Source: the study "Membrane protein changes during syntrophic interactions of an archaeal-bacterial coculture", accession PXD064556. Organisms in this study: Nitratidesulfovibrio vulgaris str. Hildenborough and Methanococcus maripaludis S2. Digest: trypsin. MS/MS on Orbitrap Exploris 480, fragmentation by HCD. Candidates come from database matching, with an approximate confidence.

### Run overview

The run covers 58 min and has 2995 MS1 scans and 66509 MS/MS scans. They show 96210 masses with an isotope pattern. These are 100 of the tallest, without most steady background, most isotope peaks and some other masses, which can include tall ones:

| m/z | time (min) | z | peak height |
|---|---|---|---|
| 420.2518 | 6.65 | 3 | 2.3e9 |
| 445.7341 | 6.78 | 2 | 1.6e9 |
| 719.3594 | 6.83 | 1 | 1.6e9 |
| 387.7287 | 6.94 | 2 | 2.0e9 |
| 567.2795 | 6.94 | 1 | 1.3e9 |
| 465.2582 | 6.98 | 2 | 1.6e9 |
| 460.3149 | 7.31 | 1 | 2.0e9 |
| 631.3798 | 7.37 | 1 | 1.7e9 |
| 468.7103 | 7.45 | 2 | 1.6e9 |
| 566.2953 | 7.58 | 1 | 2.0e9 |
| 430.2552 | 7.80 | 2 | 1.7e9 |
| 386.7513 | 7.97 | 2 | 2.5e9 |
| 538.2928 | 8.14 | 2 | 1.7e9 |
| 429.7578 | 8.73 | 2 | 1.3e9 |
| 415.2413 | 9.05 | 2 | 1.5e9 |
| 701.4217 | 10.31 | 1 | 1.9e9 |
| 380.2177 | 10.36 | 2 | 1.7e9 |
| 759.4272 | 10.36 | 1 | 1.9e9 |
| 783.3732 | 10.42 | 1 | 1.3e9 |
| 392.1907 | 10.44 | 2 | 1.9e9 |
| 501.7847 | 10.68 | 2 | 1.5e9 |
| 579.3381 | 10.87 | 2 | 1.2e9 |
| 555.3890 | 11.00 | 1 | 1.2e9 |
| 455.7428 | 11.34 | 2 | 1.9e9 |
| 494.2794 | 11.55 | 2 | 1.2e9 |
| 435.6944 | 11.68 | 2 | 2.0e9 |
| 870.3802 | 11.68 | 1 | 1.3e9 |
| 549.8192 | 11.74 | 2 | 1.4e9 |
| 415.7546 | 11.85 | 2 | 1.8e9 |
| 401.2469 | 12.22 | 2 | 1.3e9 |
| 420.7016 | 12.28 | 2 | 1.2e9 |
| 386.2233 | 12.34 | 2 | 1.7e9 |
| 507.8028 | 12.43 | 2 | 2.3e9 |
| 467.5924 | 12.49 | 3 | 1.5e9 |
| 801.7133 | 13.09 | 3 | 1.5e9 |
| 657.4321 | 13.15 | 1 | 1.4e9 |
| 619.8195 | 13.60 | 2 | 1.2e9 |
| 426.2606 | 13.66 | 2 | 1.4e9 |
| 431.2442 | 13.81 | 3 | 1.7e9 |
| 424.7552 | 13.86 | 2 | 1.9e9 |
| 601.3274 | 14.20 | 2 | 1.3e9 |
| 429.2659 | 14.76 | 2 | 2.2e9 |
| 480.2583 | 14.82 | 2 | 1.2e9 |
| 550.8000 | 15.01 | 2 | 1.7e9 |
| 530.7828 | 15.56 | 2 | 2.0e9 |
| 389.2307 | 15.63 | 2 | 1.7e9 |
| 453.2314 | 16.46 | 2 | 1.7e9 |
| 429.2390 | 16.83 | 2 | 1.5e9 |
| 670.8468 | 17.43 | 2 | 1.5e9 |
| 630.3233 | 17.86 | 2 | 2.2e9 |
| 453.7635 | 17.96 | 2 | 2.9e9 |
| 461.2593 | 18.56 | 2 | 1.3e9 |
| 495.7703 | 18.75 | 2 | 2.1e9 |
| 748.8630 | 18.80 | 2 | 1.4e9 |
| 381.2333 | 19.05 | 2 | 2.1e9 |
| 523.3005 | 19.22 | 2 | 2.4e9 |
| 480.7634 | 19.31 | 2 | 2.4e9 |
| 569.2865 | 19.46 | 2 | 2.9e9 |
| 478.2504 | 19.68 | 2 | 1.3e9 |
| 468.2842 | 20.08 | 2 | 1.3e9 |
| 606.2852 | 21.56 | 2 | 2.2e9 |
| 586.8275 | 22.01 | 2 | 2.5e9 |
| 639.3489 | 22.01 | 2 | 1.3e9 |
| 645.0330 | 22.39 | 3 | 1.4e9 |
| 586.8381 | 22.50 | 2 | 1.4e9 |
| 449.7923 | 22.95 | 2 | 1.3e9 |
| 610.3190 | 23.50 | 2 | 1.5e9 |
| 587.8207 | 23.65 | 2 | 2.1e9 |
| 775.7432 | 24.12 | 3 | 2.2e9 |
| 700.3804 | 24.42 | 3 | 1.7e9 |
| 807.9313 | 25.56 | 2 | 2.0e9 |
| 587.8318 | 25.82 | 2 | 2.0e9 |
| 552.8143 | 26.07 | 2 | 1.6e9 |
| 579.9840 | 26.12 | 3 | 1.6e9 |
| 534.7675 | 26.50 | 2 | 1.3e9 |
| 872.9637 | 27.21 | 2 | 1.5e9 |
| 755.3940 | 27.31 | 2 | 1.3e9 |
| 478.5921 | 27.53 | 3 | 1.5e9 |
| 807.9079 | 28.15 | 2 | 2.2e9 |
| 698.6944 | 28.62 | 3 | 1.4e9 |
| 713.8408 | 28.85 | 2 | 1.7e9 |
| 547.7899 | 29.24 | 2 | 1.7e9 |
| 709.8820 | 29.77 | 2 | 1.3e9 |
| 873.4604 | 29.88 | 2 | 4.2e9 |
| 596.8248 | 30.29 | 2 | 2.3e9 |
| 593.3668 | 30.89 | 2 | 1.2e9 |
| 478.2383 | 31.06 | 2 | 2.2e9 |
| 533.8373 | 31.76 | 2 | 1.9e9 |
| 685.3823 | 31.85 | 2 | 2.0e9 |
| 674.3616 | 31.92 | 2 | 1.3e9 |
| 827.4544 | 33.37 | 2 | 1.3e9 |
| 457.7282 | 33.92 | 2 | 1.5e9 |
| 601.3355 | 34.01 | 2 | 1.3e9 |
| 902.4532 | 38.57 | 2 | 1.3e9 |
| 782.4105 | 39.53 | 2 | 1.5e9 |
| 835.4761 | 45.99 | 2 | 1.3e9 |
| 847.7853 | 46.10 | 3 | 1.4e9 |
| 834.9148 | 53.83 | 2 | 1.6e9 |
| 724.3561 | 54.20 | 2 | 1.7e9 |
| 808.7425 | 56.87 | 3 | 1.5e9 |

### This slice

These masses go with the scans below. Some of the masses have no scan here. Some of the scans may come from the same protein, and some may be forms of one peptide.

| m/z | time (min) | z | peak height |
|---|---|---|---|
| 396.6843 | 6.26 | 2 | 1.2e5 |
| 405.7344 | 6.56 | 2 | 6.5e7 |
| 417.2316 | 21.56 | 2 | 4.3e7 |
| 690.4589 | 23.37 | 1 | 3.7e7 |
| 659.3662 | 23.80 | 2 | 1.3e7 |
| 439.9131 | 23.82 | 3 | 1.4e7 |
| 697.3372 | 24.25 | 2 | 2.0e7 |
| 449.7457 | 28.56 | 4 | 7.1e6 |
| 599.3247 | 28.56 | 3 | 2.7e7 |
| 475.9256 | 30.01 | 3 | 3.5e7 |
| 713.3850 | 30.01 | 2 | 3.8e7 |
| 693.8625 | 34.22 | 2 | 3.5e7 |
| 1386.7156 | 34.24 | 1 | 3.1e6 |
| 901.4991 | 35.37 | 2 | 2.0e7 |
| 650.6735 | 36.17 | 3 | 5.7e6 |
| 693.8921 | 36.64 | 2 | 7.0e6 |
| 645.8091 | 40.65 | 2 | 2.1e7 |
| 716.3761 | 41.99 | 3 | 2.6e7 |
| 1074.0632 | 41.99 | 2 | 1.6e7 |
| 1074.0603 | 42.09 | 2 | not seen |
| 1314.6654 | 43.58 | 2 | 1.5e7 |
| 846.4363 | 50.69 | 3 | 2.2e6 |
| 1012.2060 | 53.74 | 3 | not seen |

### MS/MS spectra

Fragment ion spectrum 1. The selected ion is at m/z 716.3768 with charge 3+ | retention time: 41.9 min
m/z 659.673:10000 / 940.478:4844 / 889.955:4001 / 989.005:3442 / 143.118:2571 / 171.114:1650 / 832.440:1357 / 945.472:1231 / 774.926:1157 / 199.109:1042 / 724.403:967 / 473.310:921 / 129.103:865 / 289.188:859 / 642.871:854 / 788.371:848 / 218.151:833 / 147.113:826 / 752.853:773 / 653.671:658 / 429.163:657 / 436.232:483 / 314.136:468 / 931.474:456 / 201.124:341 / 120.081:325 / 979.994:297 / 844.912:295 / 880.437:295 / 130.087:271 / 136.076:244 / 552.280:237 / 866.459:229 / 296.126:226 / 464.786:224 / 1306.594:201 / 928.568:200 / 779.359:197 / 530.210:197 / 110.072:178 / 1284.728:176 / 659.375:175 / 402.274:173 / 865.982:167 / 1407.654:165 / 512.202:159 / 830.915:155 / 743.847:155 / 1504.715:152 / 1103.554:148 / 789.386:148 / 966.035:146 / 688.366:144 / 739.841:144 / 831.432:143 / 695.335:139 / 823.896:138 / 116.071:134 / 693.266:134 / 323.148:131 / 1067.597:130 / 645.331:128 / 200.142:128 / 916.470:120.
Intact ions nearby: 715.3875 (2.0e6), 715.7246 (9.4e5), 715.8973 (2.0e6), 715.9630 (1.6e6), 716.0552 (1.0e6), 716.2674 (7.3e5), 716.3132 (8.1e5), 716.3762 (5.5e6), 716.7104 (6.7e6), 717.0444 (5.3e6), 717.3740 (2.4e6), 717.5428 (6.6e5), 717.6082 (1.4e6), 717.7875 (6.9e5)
Peptide call: GLPTDDTYGALDRLADAIAAK (almost certain)
Protein: Metallo-beta-lactamase family protein (DVU_2014, Q72AI0, Nitratidesulfovibrio vulgaris)
Annotated peaks:
mz,ion
147.113,y1
218.151,y2
289.188,y3
402.274,y4
473.310,y5
659.375,y7
928.568,y9
464.786,y9^2
1284.728,y13
642.871,y13^2
724.403,y14^2
774.926,y15^2
832.440,y16^2
889.955,y17^2
940.478,y18^2
989.005,y19^2
659.673,y19^3
171.114,b2
129.103,y1-H2O
130.087,y1-NH3
200.142,y2-H2O
201.124,y2-NH3
931.474,y18-H2O^2
979.994,y19-H2O^2
143.118,a2
199.109,PT internal
296.126,PTD-H2O internal
314.136,PTD internal
429.163,PTDD internal
530.210,PTDDT internal
136.076,Y immonium

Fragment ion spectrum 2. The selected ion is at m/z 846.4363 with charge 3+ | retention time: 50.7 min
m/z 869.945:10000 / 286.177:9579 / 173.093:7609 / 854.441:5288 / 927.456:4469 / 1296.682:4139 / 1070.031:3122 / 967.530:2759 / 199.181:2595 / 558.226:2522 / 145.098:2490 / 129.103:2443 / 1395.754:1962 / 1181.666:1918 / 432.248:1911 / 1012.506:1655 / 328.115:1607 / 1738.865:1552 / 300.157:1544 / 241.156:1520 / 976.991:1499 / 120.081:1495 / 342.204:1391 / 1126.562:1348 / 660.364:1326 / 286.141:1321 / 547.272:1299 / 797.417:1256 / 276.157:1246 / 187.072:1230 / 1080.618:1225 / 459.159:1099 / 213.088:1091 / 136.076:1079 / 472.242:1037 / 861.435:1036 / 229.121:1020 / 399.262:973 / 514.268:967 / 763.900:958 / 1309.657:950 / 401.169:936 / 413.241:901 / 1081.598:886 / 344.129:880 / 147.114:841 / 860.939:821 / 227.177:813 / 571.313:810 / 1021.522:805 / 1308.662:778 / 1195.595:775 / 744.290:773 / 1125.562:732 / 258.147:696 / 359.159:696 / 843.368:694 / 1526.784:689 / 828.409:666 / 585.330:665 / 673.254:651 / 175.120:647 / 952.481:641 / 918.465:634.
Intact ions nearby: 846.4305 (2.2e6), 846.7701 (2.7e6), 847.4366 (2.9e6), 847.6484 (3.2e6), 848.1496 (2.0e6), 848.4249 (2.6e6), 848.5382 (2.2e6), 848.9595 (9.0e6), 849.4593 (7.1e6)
Peptide call: TALIDAVDPDMVDTLLGHLDGVEK (almost certain)
Protein: Metallo-beta-lactamase family protein (DVU_2014, Q72AI0, Nitratidesulfovibrio vulgaris)
Annotated peaks:
mz,ion
147.114,y1
276.157,y2
432.248,y4
547.272,y5
660.364,y6
797.417,y7
854.441,y8
967.530,y9
1080.618,y10
1181.666,y11
1296.682,y12
1395.754,y13
1526.784,y14
763.900,y14^2
1738.865,y16
869.945,y16^2
927.456,y17^2
976.991,y18^2
1012.506,y19^2
1070.031,y20^2
1126.562,y21^2
173.093,b2
286.177,b3
399.262,b4
585.330,b6
129.103,y1-H2O
258.147,y2-H2O
860.939,y16-H2O^2
861.435,y16-NH3^2
145.098,a2
187.072,DA internal
199.181,LI-CO internal
213.088,DP internal
227.177,LI internal
229.121,ID internal
286.141,DAV internal
300.157,IDA internal
328.115,DPD internal
342.204,LID internal
344.129,PDM internal
401.169,DAVD internal
413.241,ALID internal
459.159,DPDM internal
558.226,PDMVD internal

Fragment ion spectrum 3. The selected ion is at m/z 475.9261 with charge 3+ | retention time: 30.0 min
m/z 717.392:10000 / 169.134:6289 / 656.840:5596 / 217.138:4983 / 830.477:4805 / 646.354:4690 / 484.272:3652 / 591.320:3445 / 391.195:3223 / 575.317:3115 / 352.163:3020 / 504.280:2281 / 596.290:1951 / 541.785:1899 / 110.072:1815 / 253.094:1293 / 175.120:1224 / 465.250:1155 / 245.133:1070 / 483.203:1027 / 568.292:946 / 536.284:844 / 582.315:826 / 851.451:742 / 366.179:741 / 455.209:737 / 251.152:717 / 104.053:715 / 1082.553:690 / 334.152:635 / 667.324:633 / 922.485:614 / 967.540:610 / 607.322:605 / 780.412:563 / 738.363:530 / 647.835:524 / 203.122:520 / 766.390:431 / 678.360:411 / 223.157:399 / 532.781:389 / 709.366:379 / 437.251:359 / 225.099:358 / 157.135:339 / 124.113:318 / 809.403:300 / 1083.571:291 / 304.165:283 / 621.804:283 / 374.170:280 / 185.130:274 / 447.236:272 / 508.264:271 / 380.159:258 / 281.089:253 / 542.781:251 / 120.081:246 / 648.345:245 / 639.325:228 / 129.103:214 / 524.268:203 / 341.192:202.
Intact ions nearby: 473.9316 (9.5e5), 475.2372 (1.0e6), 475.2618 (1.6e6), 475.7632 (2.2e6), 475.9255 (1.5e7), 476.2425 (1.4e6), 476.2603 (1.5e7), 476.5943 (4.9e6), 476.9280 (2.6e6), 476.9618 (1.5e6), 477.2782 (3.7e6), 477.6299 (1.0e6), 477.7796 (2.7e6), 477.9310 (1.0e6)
Peptide call: LMVDHLAAALSER (almost certain)
Protein: Metallo-beta-lactamase family protein (DVU_2014, Q72AI0, Nitratidesulfovibrio vulgaris)
Annotated peaks:
mz,ion
175.120,y1
304.165,y2
391.195,y3
504.280,y4
575.317,y5
646.354,y6
717.392,y7
830.477,y8
967.540,y9
484.272,y9^2
1082.553,y10
541.785,y10^2
591.320,y11^2
656.840,y12^2
245.133,b2
596.290,b5
780.412,b7
851.451,b8
922.485,b9
374.170,y3-NH3
532.781,y10-H2O^2
582.315,y11-H2O^2
647.835,y12-H2O^2
217.138,a2
568.292,a5
157.135,LA-CO internal
185.130,LA internal
223.157,HL-CO internal
225.099,DH-CO internal
251.152,HL internal
253.094,DH internal
352.163,VDH internal
366.179,DHL internal
465.250,VDHL internal
483.203,MVDH internal
104.053,M immonium
110.072,H immonium

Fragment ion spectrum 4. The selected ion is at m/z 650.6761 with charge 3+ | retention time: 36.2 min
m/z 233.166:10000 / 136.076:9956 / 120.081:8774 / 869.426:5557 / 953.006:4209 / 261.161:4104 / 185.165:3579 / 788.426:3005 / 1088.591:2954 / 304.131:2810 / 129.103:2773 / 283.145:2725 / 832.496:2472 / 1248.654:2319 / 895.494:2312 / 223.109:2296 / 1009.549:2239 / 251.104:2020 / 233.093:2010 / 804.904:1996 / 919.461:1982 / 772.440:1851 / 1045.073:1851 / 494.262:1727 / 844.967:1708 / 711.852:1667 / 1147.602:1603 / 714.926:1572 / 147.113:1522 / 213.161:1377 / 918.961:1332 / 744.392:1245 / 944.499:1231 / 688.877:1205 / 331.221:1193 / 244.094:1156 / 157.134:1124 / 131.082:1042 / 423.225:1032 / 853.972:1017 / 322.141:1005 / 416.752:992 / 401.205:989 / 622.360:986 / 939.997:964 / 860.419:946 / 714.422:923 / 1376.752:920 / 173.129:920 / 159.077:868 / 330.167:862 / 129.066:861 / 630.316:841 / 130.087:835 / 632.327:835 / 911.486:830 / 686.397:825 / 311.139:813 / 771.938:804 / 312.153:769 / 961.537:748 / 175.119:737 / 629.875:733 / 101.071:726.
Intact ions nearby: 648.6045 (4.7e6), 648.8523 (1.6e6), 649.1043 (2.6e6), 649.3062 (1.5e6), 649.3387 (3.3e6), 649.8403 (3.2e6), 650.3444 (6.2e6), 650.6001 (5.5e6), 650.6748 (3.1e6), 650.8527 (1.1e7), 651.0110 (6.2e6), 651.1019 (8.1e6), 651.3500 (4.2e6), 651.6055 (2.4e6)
Peptide call: IVESVYWVGAVDWDRR (highly likely)
Protein: Metallo-beta-lactamase family protein (DVU_2014, Q72AI0, Nitratidesulfovibrio vulgaris)
Annotated peaks:
mz,ion
175.119,y1
331.221,y2
632.327,y4
630.316,y10^2
711.852,y11^2
804.904,y13^2
869.426,y14^2
918.961,y15^2
213.161,b2
860.419,y14-H2O^2
185.165,a2
136.076,Y immonium
919.461,y15^2+i
Likely interfering peptide: IFYSALDTLAQKTGEEPLKAFEK, charge 4, m/z 650.60; its peaks: y1 147.113, b2 261.161, y3 423.225, y4 494.262, y5 622.360, y7 832.496, y8 961.537, y10 1147.602, y11 1248.654, y12 1376.752

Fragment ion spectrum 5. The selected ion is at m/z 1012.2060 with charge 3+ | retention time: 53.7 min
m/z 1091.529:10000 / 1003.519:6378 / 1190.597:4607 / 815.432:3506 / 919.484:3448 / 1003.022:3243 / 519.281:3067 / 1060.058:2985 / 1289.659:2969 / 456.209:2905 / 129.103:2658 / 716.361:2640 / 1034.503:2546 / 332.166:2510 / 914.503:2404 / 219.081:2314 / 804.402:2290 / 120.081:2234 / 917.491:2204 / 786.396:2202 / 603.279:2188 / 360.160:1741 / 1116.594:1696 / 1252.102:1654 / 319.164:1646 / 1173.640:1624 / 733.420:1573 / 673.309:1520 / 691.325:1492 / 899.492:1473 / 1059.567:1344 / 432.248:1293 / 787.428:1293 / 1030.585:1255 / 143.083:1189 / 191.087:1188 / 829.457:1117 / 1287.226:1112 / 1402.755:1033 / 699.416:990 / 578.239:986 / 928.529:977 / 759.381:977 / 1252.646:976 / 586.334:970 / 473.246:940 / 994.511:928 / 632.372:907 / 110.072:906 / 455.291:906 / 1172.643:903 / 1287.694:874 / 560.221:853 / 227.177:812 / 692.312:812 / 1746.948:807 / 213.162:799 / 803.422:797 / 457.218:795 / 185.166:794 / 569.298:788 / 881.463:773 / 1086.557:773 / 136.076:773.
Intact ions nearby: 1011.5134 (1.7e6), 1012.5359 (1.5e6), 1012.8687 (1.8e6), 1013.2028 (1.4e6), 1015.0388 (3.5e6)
Peptide call: SMLMDLLLIPDDKFIVVGDGETLSLGDK (almost certain)
Protein: Metallo-beta-lactamase family protein (DVU_2014, Q72AI0, Nitratidesulfovibrio vulgaris)
Annotated peaks:
mz,ion
319.164,y3
432.248,y4
519.281,y5
632.372,y6
733.420,y7
919.484,y9
1034.503,y10
1091.529,y11
1190.597,y12
1289.659,y13
1402.755,y14
1003.022,y19^2
1059.567,y20^2
1172.643,y22^2
219.081,b2
332.166,b3
578.239,b5
691.325,b6
804.402,b7
917.491,b8
1030.585,b9
129.103,y1-H2O
994.511,y19-NH3^2
560.221,b5-H2O
673.309,b6-H2O
786.396,b7-H2O
899.492,b8-H2O
914.503,b16-NH3^2
191.087,a2
185.166,IV-CO internal
213.162,IV internal
227.177,LL internal
360.160,LMD internal
455.291,DLLL internal
473.246,LMDL internal
603.279,PDDKF internal
120.081,F immonium
1003.519,y19^2+i

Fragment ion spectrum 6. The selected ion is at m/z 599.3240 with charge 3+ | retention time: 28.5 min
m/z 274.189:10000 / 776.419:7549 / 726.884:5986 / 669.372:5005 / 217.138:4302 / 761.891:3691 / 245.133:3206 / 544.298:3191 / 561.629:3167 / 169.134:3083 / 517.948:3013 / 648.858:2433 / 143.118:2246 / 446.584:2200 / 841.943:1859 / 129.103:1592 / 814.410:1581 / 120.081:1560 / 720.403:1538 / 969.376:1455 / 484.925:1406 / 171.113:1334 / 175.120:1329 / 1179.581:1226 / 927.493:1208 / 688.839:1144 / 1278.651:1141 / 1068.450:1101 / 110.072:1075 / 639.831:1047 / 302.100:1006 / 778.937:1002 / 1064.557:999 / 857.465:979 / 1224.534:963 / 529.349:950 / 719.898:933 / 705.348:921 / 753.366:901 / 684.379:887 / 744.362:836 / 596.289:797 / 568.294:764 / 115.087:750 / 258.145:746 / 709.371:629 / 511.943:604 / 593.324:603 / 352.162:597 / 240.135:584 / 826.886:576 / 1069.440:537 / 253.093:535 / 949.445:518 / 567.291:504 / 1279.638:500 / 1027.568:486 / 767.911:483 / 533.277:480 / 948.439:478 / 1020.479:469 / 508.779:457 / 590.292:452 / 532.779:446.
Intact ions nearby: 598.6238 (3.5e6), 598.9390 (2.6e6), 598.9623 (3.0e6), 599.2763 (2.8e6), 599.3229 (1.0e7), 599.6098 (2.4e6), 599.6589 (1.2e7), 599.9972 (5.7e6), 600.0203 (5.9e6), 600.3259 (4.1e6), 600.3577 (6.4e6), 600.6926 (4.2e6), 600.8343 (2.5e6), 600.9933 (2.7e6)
Compared with scan 3, this peptide measures about 370.19 Da heavier. The peaks in common include that scan's b2, b5 and y1. Shifted by that mass, divided by the ion's charge: scan 3's y9^2 to 669.372 (y12^2 here), y10^2 to 726.884 (y13^2 here), y11^2 to 776.419 (y14^2 here), y12^2 to 841.943 (y15^2 here).
Peptide call: LMVDHLAAALSERDVR (almost certain)
Protein: Metallo-beta-lactamase family protein (DVU_2014, Q72AI0, Nitratidesulfovibrio vulgaris)
Annotated peaks:
mz,ion
175.120,y1
274.189,y2
508.779,y9^2
544.298,y10^2
669.372,y12^2
726.884,y13^2
484.925,y13^3
776.419,y14^2
517.948,y14^3
841.943,y15^2
561.629,y15^3
245.133,b2
596.289,b5
709.371,b6
761.891,b14^2
744.362,y6-NH3
767.911,y14-NH3^2
217.138,a2
568.294,a5
593.324,p-H2O^3
253.093,DH internal
352.162,VDH internal
110.072,H immonium
Likely interfering peptide: LGSVAAPTAGLHFTPSLR, charge 3, m/z 599.00; its peaks: b2 171.113, b3 258.145, y6 720.403, y7 857.465, y9 1027.568

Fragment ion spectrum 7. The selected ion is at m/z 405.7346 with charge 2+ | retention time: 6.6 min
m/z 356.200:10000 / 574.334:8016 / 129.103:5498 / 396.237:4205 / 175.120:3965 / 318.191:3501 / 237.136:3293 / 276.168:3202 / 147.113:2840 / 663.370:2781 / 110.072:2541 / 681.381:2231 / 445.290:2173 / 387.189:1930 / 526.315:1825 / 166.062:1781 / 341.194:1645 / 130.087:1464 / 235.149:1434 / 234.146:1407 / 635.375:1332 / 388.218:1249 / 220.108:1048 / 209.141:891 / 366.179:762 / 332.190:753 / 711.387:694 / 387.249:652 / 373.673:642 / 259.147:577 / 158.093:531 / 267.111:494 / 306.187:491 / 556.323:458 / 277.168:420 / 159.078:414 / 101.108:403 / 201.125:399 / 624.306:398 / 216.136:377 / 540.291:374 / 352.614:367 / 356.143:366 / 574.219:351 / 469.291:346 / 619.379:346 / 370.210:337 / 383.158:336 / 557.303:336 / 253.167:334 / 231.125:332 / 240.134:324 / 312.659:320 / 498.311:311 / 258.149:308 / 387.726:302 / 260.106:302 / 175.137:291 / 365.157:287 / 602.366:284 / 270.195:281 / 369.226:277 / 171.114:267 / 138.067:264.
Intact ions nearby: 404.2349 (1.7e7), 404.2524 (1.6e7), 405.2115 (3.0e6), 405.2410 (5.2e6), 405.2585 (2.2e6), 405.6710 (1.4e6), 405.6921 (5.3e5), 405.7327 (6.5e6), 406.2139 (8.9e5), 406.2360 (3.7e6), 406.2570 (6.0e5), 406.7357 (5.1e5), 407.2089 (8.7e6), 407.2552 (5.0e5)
Peptide call: VHEAAKR (highly likely)
Protein: Metallo-beta-lactamase family protein (DVU_2014, Q72AI0, Nitratidesulfovibrio vulgaris)
Annotated peaks:
mz,ion
175.120,y1
445.290,y4
574.334,y5
711.387,y6
356.200,y6^2
237.136,b2
366.179,b3
158.093,y1-NH3
556.323,y5-H2O
557.303,y5-NH3
209.141,a2
101.108,K immonium
110.072,H immonium

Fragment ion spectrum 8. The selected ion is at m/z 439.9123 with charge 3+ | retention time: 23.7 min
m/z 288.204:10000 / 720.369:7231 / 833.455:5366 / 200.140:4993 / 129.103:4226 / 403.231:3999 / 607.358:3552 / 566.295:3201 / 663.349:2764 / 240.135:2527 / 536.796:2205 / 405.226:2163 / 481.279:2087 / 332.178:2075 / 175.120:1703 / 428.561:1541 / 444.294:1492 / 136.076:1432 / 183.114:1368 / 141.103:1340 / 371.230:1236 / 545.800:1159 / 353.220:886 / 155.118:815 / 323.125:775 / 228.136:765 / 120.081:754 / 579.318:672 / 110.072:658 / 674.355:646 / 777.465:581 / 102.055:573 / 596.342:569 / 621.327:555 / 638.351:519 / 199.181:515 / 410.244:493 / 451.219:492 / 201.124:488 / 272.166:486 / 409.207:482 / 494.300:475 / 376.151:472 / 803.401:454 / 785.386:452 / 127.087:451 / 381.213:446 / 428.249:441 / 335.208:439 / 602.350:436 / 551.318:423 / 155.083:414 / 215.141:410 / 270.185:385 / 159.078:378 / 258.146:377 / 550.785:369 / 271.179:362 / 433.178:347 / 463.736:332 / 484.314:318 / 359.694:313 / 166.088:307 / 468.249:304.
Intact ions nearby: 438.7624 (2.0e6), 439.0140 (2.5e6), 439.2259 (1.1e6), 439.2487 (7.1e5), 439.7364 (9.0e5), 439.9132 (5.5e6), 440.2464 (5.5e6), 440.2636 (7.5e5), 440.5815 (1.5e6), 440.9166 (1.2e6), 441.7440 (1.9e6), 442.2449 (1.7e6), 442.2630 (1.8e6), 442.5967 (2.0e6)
Peptide call: NLEKLGPYDIR (almost certain)
Protein: Metallo-beta-lactamase family protein (DVU_2014, Q72AI0, Nitratidesulfovibrio vulgaris)
Annotated peaks:
mz,ion
175.120,y1
288.204,y2
403.231,y3
566.295,y4
663.349,y5
332.178,y5^2
720.369,y6
833.455,y7
481.279,y8^2
545.800,y9^2
228.136,b2
271.179,y2-NH3
536.796,y9-H2O^2
468.249,b4-NH3
638.351,b6-NH3
200.140,a2
127.087,GP-CO internal
155.083,GP internal
240.135,EK-H2O internal
258.146,EK internal
353.220,LEK-H2O internal
371.230,LEK internal
376.151,PYD internal
484.314,LEKL internal
102.055,E immonium
136.076,Y immonium

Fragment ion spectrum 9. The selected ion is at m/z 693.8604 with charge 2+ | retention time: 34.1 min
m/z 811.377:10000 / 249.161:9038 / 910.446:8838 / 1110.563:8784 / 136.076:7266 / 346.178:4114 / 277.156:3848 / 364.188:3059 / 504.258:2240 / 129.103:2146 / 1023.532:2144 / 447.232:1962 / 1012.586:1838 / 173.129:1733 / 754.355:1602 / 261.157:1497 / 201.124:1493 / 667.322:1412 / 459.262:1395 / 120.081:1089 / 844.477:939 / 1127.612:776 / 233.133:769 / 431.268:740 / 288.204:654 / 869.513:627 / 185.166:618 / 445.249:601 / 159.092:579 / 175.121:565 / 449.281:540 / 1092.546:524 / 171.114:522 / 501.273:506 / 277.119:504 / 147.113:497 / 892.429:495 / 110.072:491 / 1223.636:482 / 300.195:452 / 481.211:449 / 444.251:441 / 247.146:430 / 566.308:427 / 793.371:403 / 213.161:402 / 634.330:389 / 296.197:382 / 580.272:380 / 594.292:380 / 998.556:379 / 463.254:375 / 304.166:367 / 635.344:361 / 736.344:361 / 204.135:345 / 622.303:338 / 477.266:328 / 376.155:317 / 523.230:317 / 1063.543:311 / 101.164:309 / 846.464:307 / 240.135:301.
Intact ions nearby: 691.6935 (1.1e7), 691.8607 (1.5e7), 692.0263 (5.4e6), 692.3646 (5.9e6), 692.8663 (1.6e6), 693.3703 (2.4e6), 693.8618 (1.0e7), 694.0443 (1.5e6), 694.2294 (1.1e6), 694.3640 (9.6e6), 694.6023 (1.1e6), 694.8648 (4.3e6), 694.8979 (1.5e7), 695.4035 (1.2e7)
Peptide call: YLSIVGSYGWGGK (almost certain)
Protein: Metallo-beta-lactamase family protein (DVU_2014, Q72AI0, Nitratidesulfovibrio vulgaris)
Annotated peaks:
mz,ion
147.113,y1
204.135,y2
261.157,y3
447.232,y4
504.258,y5
667.322,y6
754.355,y7
811.377,y8
910.446,y9
1023.532,y10
1110.563,y11
1223.636,y12
277.156,b2
364.188,b3
129.103,y1-H2O
736.344,y7-H2O
793.371,y8-H2O
892.429,y9-H2O
1092.546,y11-H2O
346.178,b3-H2O
459.262,b4-H2O
249.161,a2
173.129,LS-CO internal
185.166,IV-CO internal
201.124,LS internal
213.161,IV internal
300.195,SIV internal
136.076,Y immonium
159.092,W immonium

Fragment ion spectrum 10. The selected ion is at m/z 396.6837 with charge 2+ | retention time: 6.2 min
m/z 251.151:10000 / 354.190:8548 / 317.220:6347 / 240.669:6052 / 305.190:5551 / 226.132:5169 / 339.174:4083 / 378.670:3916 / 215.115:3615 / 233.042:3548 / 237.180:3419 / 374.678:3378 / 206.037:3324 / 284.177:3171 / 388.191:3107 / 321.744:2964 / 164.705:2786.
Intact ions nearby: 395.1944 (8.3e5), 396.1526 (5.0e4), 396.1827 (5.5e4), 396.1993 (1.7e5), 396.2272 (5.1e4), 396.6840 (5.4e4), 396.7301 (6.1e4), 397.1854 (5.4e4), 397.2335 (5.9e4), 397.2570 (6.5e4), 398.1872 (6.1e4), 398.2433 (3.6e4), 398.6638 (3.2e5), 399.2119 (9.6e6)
Peptide call: no confident match

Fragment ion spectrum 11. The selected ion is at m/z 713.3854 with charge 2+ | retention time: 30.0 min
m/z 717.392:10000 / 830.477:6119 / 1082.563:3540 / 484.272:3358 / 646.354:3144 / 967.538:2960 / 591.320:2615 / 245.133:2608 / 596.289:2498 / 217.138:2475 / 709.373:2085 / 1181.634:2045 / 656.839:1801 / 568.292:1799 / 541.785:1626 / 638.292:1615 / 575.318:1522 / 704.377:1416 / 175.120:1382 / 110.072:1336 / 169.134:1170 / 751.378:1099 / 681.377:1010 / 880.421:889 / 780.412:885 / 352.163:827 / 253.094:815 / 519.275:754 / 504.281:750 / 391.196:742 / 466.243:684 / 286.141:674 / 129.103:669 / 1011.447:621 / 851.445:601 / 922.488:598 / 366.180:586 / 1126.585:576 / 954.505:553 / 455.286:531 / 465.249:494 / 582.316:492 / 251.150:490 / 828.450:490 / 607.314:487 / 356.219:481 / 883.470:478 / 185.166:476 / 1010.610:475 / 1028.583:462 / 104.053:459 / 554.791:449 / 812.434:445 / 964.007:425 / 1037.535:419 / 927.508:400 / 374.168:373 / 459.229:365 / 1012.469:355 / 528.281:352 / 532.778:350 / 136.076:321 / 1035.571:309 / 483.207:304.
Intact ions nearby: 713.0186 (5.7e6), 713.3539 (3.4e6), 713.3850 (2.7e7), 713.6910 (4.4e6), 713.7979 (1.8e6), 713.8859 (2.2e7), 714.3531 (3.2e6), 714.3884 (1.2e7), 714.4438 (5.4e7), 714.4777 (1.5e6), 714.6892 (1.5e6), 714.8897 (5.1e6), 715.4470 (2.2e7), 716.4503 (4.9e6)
The same neutral mass as scan 3, in a different charge state and at about the same time. Shared peaks include that scan's y7, y8, y9, y9^2, y10, y10^2, y11^2 and y12^2.
Peptide call: LMVDHLAAALSER (almost certain)
Protein: Metallo-beta-lactamase family protein (DVU_2014, Q72AI0, Nitratidesulfovibrio vulgaris)
Annotated peaks:
mz,ion
175.120,y1
391.196,y3
504.281,y4
575.318,y5
646.354,y6
717.392,y7
830.477,y8
967.538,y9
484.272,y9^2
1082.563,y10
541.785,y10^2
1181.634,y11
591.320,y11^2
656.839,y12^2
245.133,b2
459.229,b4
596.289,b5
709.373,b6
780.412,b7
851.445,b8
922.488,b9
1035.571,b10
374.168,y3-NH3
532.778,y10-H2O^2
582.316,y11-H2O^2
217.138,a2
568.292,a5
681.377,a6
704.377,p-H2O^2
251.150,HL internal
253.094,DH internal
352.163,VDH internal
366.180,DHL internal
465.249,VDHL internal
483.207,MVDH internal
104.053,M immonium
110.072,H immonium

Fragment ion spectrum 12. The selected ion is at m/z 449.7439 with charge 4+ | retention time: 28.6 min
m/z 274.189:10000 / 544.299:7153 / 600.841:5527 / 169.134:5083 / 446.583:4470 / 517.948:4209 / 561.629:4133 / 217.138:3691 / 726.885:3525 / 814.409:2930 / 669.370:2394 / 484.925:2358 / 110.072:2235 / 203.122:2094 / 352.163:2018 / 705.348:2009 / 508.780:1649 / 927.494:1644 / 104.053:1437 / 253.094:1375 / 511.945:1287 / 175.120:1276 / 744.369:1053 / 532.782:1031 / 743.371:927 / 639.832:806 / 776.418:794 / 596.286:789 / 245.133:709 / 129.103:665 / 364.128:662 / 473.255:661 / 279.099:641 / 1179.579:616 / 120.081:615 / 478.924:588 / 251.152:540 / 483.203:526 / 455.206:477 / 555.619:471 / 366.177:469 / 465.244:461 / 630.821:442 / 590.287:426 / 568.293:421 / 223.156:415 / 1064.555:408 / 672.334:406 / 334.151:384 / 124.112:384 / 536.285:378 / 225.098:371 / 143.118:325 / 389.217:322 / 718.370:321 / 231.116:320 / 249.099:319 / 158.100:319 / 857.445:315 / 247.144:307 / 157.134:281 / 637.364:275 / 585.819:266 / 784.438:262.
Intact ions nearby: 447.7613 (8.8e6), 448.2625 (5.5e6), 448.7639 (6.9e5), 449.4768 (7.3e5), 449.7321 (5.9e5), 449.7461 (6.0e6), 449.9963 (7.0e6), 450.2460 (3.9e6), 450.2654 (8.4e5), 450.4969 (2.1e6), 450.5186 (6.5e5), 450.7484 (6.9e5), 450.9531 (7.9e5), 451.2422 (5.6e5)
The same neutral mass as scan 6, in a different charge state and at about the same time. Shared peaks include that scan's y9^2, y10^2, y12^2, y13^2, y13^3, y14^2, y14^3 and y15^3.
Peptide call: LMVDHLAAALSERDVR (almost certain)
Protein: Metallo-beta-lactamase family protein (DVU_2014, Q72AI0, Nitratidesulfovibrio vulgaris)
Annotated peaks:
mz,ion
175.120,y1
274.189,y2
389.217,y3
508.780,y9^2
544.299,y10^2
600.841,y11^2
669.370,y12^2
446.583,y12^3
726.885,y13^2
484.925,y13^3
776.418,y14^2
517.948,y14^3
561.629,y15^3
245.133,b2
596.286,b5
744.369,y6-NH3
857.445,y7-NH3
718.370,y13-NH3^2
217.138,a2
568.293,a5
203.122,MV-CO internal
223.156,HL-CO internal
225.098,DH-CO internal
231.116,MV internal
251.152,HL internal
253.094,DH internal
352.163,VDH internal
366.177,DHL internal
465.244,VDHL internal
483.203,MVDH internal
104.053,M immonium
110.072,H immonium

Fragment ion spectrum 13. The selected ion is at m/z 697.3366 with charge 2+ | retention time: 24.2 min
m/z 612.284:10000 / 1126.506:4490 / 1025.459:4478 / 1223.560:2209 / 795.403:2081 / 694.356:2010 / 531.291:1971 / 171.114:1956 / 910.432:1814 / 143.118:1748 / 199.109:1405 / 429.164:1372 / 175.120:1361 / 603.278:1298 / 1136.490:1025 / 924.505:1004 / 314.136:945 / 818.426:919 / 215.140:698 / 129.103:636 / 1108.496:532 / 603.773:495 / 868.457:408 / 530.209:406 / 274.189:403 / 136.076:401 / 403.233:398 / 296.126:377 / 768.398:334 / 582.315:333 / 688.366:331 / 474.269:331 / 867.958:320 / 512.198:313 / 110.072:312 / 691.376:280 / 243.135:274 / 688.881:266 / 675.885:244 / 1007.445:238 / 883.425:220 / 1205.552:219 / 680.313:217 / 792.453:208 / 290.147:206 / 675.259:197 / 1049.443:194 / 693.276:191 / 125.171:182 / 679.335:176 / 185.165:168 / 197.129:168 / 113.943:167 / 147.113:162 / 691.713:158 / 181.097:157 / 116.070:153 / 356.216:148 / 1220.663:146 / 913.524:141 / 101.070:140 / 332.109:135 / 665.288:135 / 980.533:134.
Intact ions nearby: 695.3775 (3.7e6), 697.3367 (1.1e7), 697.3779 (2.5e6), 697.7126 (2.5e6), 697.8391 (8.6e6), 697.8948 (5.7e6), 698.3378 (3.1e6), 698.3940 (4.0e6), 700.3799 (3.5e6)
Compared with scan 1, this peptide measures about 753.45 Da lighter. Shared peaks include scan 1's b2. Shifted by that mass, divided by the ion's charge: scan 1's y9 to 175.120 (y1 here), y13 to 531.291 (y5 here), y19^2 to 612.284 (y11^2 here).
Peptide call: GLPTDDTYGALDR (almost certain)
Protein: Metallo-beta-lactamase family protein (DVU_2014, Q72AI0, Nitratidesulfovibrio vulgaris)
Annotated peaks:
mz,ion
175.120,y1
290.147,y2
403.233,y3
474.269,y4
531.291,y5
694.356,y6
795.403,y7
910.432,y8
1025.459,y9
1126.506,y10
1223.560,y11
612.284,y11^2
171.114,b2
1007.445,y9-H2O
1108.496,y10-H2O
1205.552,y11-H2O
603.278,y11-H2O^2
603.773,y11-NH3^2
143.118,a2
181.097,PT-H2O internal
199.109,PT internal
296.126,PTD-H2O internal
314.136,PTD internal
332.109,TDD internal
429.164,PTDD internal
530.209,PTDDT internal
693.276,PTDDTY internal
136.076,Y immonium

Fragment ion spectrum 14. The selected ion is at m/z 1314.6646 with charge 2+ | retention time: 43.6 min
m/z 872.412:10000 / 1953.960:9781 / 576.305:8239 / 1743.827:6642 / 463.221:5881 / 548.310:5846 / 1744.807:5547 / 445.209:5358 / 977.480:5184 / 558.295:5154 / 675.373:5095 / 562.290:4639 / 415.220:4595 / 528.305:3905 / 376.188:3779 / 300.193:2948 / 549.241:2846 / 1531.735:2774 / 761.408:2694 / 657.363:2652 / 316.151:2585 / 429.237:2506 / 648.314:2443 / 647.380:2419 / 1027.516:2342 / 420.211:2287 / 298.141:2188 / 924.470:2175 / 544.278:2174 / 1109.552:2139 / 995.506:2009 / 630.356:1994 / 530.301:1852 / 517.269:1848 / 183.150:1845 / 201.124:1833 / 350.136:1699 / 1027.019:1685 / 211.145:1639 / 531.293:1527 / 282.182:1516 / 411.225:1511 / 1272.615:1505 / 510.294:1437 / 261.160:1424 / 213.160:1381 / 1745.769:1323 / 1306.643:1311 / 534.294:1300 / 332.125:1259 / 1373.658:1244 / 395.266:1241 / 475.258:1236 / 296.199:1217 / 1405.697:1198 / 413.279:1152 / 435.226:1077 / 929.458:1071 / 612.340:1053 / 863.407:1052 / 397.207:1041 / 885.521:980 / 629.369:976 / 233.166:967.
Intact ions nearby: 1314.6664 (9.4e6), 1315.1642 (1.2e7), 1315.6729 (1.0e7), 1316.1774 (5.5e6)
Peptide call: LFDSLVPLPDGTTYNAYLVEGSEK (almost certain)
Protein: Metallo-beta-lactamase family protein (DVU_2014, Q72AI0, Nitratidesulfovibrio vulgaris)
Annotated peaks:
mz,ion
420.211,y4
761.408,y7
924.470,y8
995.506,y9
1109.552,y10
1272.615,y11
1373.658,y12
1531.735,y14
1743.827,y16
872.412,y16^2
1953.960,y18
977.480,y18^2
1027.019,y19^2
261.160,b2
376.188,b3
463.221,b4
576.305,b5
675.373,b6
863.407,y16-H2O^2
445.209,b4-H2O
558.295,b5-H2O
657.363,b6-H2O
233.166,a2
435.226,a4
548.310,a5
647.380,a6
183.150,PL-CO internal
201.124,SL internal
211.145,PL internal
213.160,LV internal
282.182,SLV-H2O internal
298.141,DSL-H2O internal
300.193,SLV internal
316.151,DSL internal
332.125,FDS-H2O internal
350.136,FDS internal
415.220,DSLV internal
1027.516,y19^2+i

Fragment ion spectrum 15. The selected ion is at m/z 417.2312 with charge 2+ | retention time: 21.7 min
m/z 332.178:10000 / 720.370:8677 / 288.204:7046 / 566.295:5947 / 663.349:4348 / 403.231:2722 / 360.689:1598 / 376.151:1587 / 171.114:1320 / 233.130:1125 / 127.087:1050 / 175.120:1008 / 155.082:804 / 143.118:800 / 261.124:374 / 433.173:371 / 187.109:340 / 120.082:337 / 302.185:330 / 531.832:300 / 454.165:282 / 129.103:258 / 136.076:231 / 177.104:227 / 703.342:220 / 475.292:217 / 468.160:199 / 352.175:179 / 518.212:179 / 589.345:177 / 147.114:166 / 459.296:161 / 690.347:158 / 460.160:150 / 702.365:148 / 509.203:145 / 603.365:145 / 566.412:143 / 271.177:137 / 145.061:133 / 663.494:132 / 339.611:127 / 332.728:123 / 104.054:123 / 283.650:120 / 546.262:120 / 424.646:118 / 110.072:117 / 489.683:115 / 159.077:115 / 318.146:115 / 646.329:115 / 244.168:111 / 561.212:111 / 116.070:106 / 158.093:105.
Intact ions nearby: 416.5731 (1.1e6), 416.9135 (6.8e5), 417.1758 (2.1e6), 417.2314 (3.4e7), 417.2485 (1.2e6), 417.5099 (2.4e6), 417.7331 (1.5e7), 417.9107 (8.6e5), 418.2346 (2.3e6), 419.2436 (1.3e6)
Compared with scan 8, the neutral mass is about 484.27 Da lighter. Shared peaks include that scan's y1, y2, y3, y4, y5, y5^2 and y6.
Peptide call: LGPYDIR (almost certain)
Protein: Metallo-beta-lactamase family protein (DVU_2014, Q72AI0, Nitratidesulfovibrio vulgaris)
Annotated peaks:
mz,ion
175.120,y1
288.204,y2
403.231,y3
566.295,y4
283.650,y4^2
663.349,y5
332.178,y5^2
720.370,y6
360.689,y6^2
171.114,b2
546.262,b5
158.093,y1-NH3
271.177,y2-NH3
702.365,y6-H2O
703.342,y6-NH3
352.175,y6-NH3^2
143.118,a2
127.087,GP-CO internal
155.082,GP internal
233.130,PY-CO internal
261.124,PY internal
318.146,GPY internal
376.151,PYD internal
433.173,GPYD internal
136.076,Y immonium

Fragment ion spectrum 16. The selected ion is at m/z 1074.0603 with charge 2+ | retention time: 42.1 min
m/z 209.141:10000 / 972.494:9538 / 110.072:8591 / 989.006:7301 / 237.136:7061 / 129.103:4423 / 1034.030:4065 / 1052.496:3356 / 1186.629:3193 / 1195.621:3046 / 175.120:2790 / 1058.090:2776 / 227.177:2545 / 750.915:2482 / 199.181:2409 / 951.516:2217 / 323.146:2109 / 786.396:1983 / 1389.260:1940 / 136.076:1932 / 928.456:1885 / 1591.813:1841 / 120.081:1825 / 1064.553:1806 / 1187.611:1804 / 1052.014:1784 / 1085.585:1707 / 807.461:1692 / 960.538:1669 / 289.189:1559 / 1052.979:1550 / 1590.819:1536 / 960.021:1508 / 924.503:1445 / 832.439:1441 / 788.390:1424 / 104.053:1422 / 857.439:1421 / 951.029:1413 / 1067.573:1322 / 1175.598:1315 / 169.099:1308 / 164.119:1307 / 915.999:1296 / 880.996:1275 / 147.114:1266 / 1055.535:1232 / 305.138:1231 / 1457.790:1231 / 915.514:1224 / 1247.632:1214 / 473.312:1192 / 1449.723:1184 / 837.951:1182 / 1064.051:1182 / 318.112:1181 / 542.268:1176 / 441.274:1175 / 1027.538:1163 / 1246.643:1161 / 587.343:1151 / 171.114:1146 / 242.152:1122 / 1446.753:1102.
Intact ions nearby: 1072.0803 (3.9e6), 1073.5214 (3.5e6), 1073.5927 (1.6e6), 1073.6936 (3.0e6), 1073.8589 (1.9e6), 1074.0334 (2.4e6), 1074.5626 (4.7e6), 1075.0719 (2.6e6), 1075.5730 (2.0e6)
The same neutral mass as scan 1, at another charge and at about the same time. Shared peaks include scan 1's b2, y1, y3, y5, y16^2 and y19^2.
Peptide call: GLPTDDTYGALDRLADAIAAK (highly likely)
Protein: Metallo-beta-lactamase family protein (DVU_2014, Q72AI0, Nitratidesulfovibrio vulgaris)
Annotated peaks:
mz,ion
147.114,y1
289.189,y3
473.312,y5
832.439,y16^2
989.006,y19^2
171.114,b2
129.103,y1-H2O
136.076,Y immonium

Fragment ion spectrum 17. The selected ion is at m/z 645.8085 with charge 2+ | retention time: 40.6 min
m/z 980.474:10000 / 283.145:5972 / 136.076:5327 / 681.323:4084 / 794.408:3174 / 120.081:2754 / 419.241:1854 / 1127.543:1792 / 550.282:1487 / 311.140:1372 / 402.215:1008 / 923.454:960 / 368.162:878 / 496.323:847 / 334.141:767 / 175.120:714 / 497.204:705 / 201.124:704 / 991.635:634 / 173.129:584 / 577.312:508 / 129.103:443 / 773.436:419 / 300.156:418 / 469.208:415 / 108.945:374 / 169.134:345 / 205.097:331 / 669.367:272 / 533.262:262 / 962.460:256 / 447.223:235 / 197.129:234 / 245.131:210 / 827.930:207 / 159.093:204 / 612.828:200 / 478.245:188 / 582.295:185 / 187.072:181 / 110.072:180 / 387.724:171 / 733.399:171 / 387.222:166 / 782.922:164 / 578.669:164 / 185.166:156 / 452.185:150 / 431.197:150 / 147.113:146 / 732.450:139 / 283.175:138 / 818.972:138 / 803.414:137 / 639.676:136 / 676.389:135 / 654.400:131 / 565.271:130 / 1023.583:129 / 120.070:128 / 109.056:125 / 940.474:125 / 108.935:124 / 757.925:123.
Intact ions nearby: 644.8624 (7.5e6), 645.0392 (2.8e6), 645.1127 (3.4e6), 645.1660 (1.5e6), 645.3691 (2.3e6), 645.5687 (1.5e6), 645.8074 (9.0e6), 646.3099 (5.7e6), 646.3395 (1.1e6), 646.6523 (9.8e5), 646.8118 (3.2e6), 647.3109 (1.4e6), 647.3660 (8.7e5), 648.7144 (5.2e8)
Peptide call: YFGEIMMPFR (almost certain)
Protein: Metallo-beta-lactamase family protein (DVU_2014, Q72AI0, Nitratidesulfovibrio vulgaris)
Annotated peaks:
mz,ion
175.120,y1
419.241,y3
550.282,y4
681.323,y5
794.408,y6
923.454,y7
980.474,y8
1127.543,y9
311.140,b2
368.162,b3
497.204,b4
402.215,y3-NH3
962.460,y8-H2O
283.145,a2
469.208,a4
187.072,GE internal
205.097,FG internal
245.131,IM internal
300.156,GEI internal
334.141,FGE internal
431.197,GEIM internal
447.223,FGEI internal
120.081,F immonium
136.076,Y immonium

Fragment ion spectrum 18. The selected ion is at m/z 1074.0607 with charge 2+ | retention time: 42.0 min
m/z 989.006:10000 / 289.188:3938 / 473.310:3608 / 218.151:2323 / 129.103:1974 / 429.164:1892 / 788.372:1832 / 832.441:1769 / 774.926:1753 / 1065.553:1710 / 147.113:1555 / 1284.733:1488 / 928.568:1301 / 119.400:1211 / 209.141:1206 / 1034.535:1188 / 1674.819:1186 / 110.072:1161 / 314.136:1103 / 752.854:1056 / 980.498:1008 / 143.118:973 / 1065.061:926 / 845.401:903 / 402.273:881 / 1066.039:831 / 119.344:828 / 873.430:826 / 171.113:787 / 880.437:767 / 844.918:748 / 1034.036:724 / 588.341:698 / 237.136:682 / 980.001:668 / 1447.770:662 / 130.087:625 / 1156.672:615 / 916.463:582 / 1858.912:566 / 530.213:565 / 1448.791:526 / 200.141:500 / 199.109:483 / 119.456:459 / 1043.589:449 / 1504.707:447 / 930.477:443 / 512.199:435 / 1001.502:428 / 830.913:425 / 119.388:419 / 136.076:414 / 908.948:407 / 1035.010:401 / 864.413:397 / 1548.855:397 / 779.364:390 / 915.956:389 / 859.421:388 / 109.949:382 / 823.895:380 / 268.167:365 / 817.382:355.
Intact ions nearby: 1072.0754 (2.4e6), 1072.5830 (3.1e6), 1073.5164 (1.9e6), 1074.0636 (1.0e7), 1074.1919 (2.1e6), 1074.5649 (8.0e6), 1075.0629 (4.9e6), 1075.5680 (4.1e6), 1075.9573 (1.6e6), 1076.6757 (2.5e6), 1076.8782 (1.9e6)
The same precursor as scan 16 and at about the same time. The peaks in common include scan 16's b2, y1, y3, y5, y16^2 and y19^2.
Peptide call: GLPTDDTYGALDRLADAIAAK (almost certain)
Protein: Metallo-beta-lactamase family protein (DVU_2014, Q72AI0, Nitratidesulfovibrio vulgaris)
Annotated peaks:
mz,ion
147.113,y1
218.151,y2
289.188,y3
402.273,y4
473.310,y5
588.341,y6
928.568,y9
1043.589,y10
1156.672,y11
1284.733,y13
1548.855,y15
774.926,y15^2
832.441,y16^2
989.006,y19^2
171.113,b2
268.167,b3
1674.819,b16
873.430,b17^2
1858.912,b18
129.103,y1-H2O
130.087,y1-NH3
200.141,y2-H2O
980.001,y19-H2O^2
980.498,y19-NH3^2
864.413,b17-H2O^2
143.118,a2
1065.061,p-H2O^2
1065.553,p-NH3^2
199.109,PT internal
314.136,PTD internal
429.164,PTDD internal
530.213,PTDDT internal
136.076,Y immonium

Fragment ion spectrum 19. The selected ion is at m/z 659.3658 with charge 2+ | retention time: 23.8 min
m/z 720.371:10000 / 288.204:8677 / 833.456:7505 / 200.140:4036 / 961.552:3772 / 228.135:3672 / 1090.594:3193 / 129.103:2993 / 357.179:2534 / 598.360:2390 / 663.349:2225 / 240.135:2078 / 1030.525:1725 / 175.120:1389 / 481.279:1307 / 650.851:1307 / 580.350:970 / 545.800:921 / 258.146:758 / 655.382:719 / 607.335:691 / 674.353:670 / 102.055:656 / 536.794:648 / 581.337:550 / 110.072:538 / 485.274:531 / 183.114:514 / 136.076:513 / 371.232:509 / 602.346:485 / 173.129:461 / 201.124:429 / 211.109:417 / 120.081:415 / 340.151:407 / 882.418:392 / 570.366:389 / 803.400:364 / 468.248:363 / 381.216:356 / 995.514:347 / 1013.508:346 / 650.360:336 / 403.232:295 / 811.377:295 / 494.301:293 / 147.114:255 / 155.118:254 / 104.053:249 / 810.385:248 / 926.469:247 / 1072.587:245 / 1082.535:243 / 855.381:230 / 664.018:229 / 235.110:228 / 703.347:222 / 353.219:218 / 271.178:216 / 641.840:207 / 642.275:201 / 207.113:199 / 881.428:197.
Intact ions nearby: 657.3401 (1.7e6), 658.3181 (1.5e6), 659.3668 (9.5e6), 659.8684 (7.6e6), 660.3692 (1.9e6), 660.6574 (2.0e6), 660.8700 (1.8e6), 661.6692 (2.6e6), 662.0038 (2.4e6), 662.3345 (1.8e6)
The same neutral mass as scan 8, at another charge and at about the same time. Recurring here: scan 8's y1, y2, y3, y5, y6, y7, y8^2 and y9^2.
Peptide call: NLEKLGPYDIR (almost certain)
Protein: Metallo-beta-lactamase family protein (DVU_2014, Q72AI0, Nitratidesulfovibrio vulgaris)
Annotated peaks:
mz,ion
175.120,y1
288.204,y2
403.232,y3
663.349,y5
720.371,y6
833.456,y7
961.552,y8
481.279,y8^2
1090.594,y9
545.800,y9^2
602.346,y10^2
228.135,b2
357.179,b3
485.274,b4
598.360,b5
655.382,b6
1030.525,b9
271.178,y2-NH3
703.347,y6-NH3
1072.587,y9-H2O
536.794,y9-H2O^2
211.109,b2-NH3
340.151,b3-NH3
468.248,b4-NH3
580.350,b5-H2O
581.337,b5-NH3
1013.508,b9-NH3
200.140,a2
570.366,a5
650.360,p-H2O^2
650.851,p-NH3^2
240.135,EK-H2O internal
258.146,EK internal
353.219,LEK-H2O internal
371.232,LEK internal
102.055,E immonium
136.076,Y immonium

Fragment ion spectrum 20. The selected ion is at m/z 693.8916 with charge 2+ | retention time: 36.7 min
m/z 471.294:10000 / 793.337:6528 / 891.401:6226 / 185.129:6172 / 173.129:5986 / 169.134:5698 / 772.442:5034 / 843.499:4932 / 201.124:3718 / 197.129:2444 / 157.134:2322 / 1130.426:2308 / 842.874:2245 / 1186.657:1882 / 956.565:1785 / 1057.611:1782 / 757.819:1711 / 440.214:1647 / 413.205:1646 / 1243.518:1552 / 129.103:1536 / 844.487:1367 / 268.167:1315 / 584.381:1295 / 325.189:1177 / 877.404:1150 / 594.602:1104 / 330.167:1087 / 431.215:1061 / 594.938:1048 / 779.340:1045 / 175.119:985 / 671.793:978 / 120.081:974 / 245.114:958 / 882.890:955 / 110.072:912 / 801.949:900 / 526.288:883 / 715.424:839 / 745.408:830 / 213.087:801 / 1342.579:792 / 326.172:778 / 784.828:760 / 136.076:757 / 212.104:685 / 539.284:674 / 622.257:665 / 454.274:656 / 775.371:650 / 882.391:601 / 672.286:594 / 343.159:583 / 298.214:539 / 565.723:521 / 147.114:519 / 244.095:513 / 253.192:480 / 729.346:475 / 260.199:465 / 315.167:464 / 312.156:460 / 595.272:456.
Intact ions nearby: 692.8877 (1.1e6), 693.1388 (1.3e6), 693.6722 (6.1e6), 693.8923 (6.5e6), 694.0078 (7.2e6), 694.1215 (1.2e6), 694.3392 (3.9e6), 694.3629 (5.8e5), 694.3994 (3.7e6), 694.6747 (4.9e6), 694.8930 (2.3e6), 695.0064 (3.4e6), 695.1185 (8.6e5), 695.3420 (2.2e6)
Peptide call: TVETLAGMIPNLK (almost certain)
Protein: Metallo-beta-lactamase family protein (DVU_2014, Q72AI0, Nitratidesulfovibrio vulgaris)
Annotated peaks:
mz,ion
147.114,y1
260.199,y2
471.294,y4
584.381,y5
715.424,y6
772.442,y7
956.565,y9
1057.611,y10
1186.657,y11
201.124,b2
330.167,b3
431.215,b4
129.103,y1-H2O
454.274,y4-NH3
312.156,b3-H2O
413.205,b4-H2O
526.288,b5-H2O
173.129,a2
325.189,IPN internal

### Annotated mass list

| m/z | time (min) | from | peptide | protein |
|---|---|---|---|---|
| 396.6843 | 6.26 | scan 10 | unlabelled | - |
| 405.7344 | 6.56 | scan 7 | VHEAAKR | Metallo-beta-lactamase family protein (Q72AI0) |
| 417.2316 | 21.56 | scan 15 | LGPYDIR | Metallo-beta-lactamase family protein (Q72AI0) |
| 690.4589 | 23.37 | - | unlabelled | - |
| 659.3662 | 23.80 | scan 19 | NLEKLGPYDIR | Metallo-beta-lactamase family protein (Q72AI0) |
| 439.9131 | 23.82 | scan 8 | NLEKLGPYDIR | Metallo-beta-lactamase family protein (Q72AI0) |
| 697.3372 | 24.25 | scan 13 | GLPTDDTYGALDR | Metallo-beta-lactamase family protein (Q72AI0) |
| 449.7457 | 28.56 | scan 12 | LMVDHLAAALSERDVR | Metallo-beta-lactamase family protein (Q72AI0) |
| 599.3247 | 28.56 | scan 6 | LMVDHLAAALSERDVR | Metallo-beta-lactamase family protein (Q72AI0) |
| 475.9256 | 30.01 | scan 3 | LMVDHLAAALSER | Metallo-beta-lactamase family protein (Q72AI0) |
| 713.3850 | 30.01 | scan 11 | LMVDHLAAALSER | Metallo-beta-lactamase family protein (Q72AI0) |
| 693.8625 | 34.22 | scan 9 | YLSIVGSYGWGGK | Metallo-beta-lactamase family protein (Q72AI0) |
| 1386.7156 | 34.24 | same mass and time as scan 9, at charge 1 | YLSIVGSYGWGGK | Metallo-beta-lactamase family protein (Q72AI0) |
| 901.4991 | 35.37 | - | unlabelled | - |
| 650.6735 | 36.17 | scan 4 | IVESVYWVGAVDWDRR | Metallo-beta-lactamase family protein (Q72AI0) |
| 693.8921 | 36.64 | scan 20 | TVETLAGMIPNLK | Metallo-beta-lactamase family protein (Q72AI0) |
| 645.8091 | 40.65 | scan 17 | YFGEIMMPFR | Metallo-beta-lactamase family protein (Q72AI0) |
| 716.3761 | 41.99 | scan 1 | GLPTDDTYGALDRLADAIAAK | Metallo-beta-lactamase family protein (Q72AI0) |
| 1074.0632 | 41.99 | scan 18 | GLPTDDTYGALDRLADAIAAK | Metallo-beta-lactamase family protein (Q72AI0) |
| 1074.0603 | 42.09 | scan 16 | GLPTDDTYGALDRLADAIAAK | Metallo-beta-lactamase family protein (Q72AI0) |
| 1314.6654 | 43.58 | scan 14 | LFDSLVPLPDGTTYNAYLVEGSEK | Metallo-beta-lactamase family protein (Q72AI0) |
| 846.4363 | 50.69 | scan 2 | TALIDAVDPDMVDTLLGHLDGVEK | Metallo-beta-lactamase family protein (Q72AI0) |
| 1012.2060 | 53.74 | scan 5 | SMLMDLLLIPDDKFIVVGDGETLSLGDK | Metallo-beta-lactamase family protein (Q72AI0) |

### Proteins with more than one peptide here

- Scans 1, 2, 3, 4, 5, 6, 7, 8, 9, 11, 12, 13, 14, 15, 16, 17, 18, 19 and 20: 14 peptides of Metallo-beta-lactamase family protein (DVU_2014, Q72AI0, Nitratidesulfovibrio vulgaris). These scans cover residues 4-67, 104-131, 180-196, 202-212, 257-272, 327-352 and 363-383 of its 391 residues.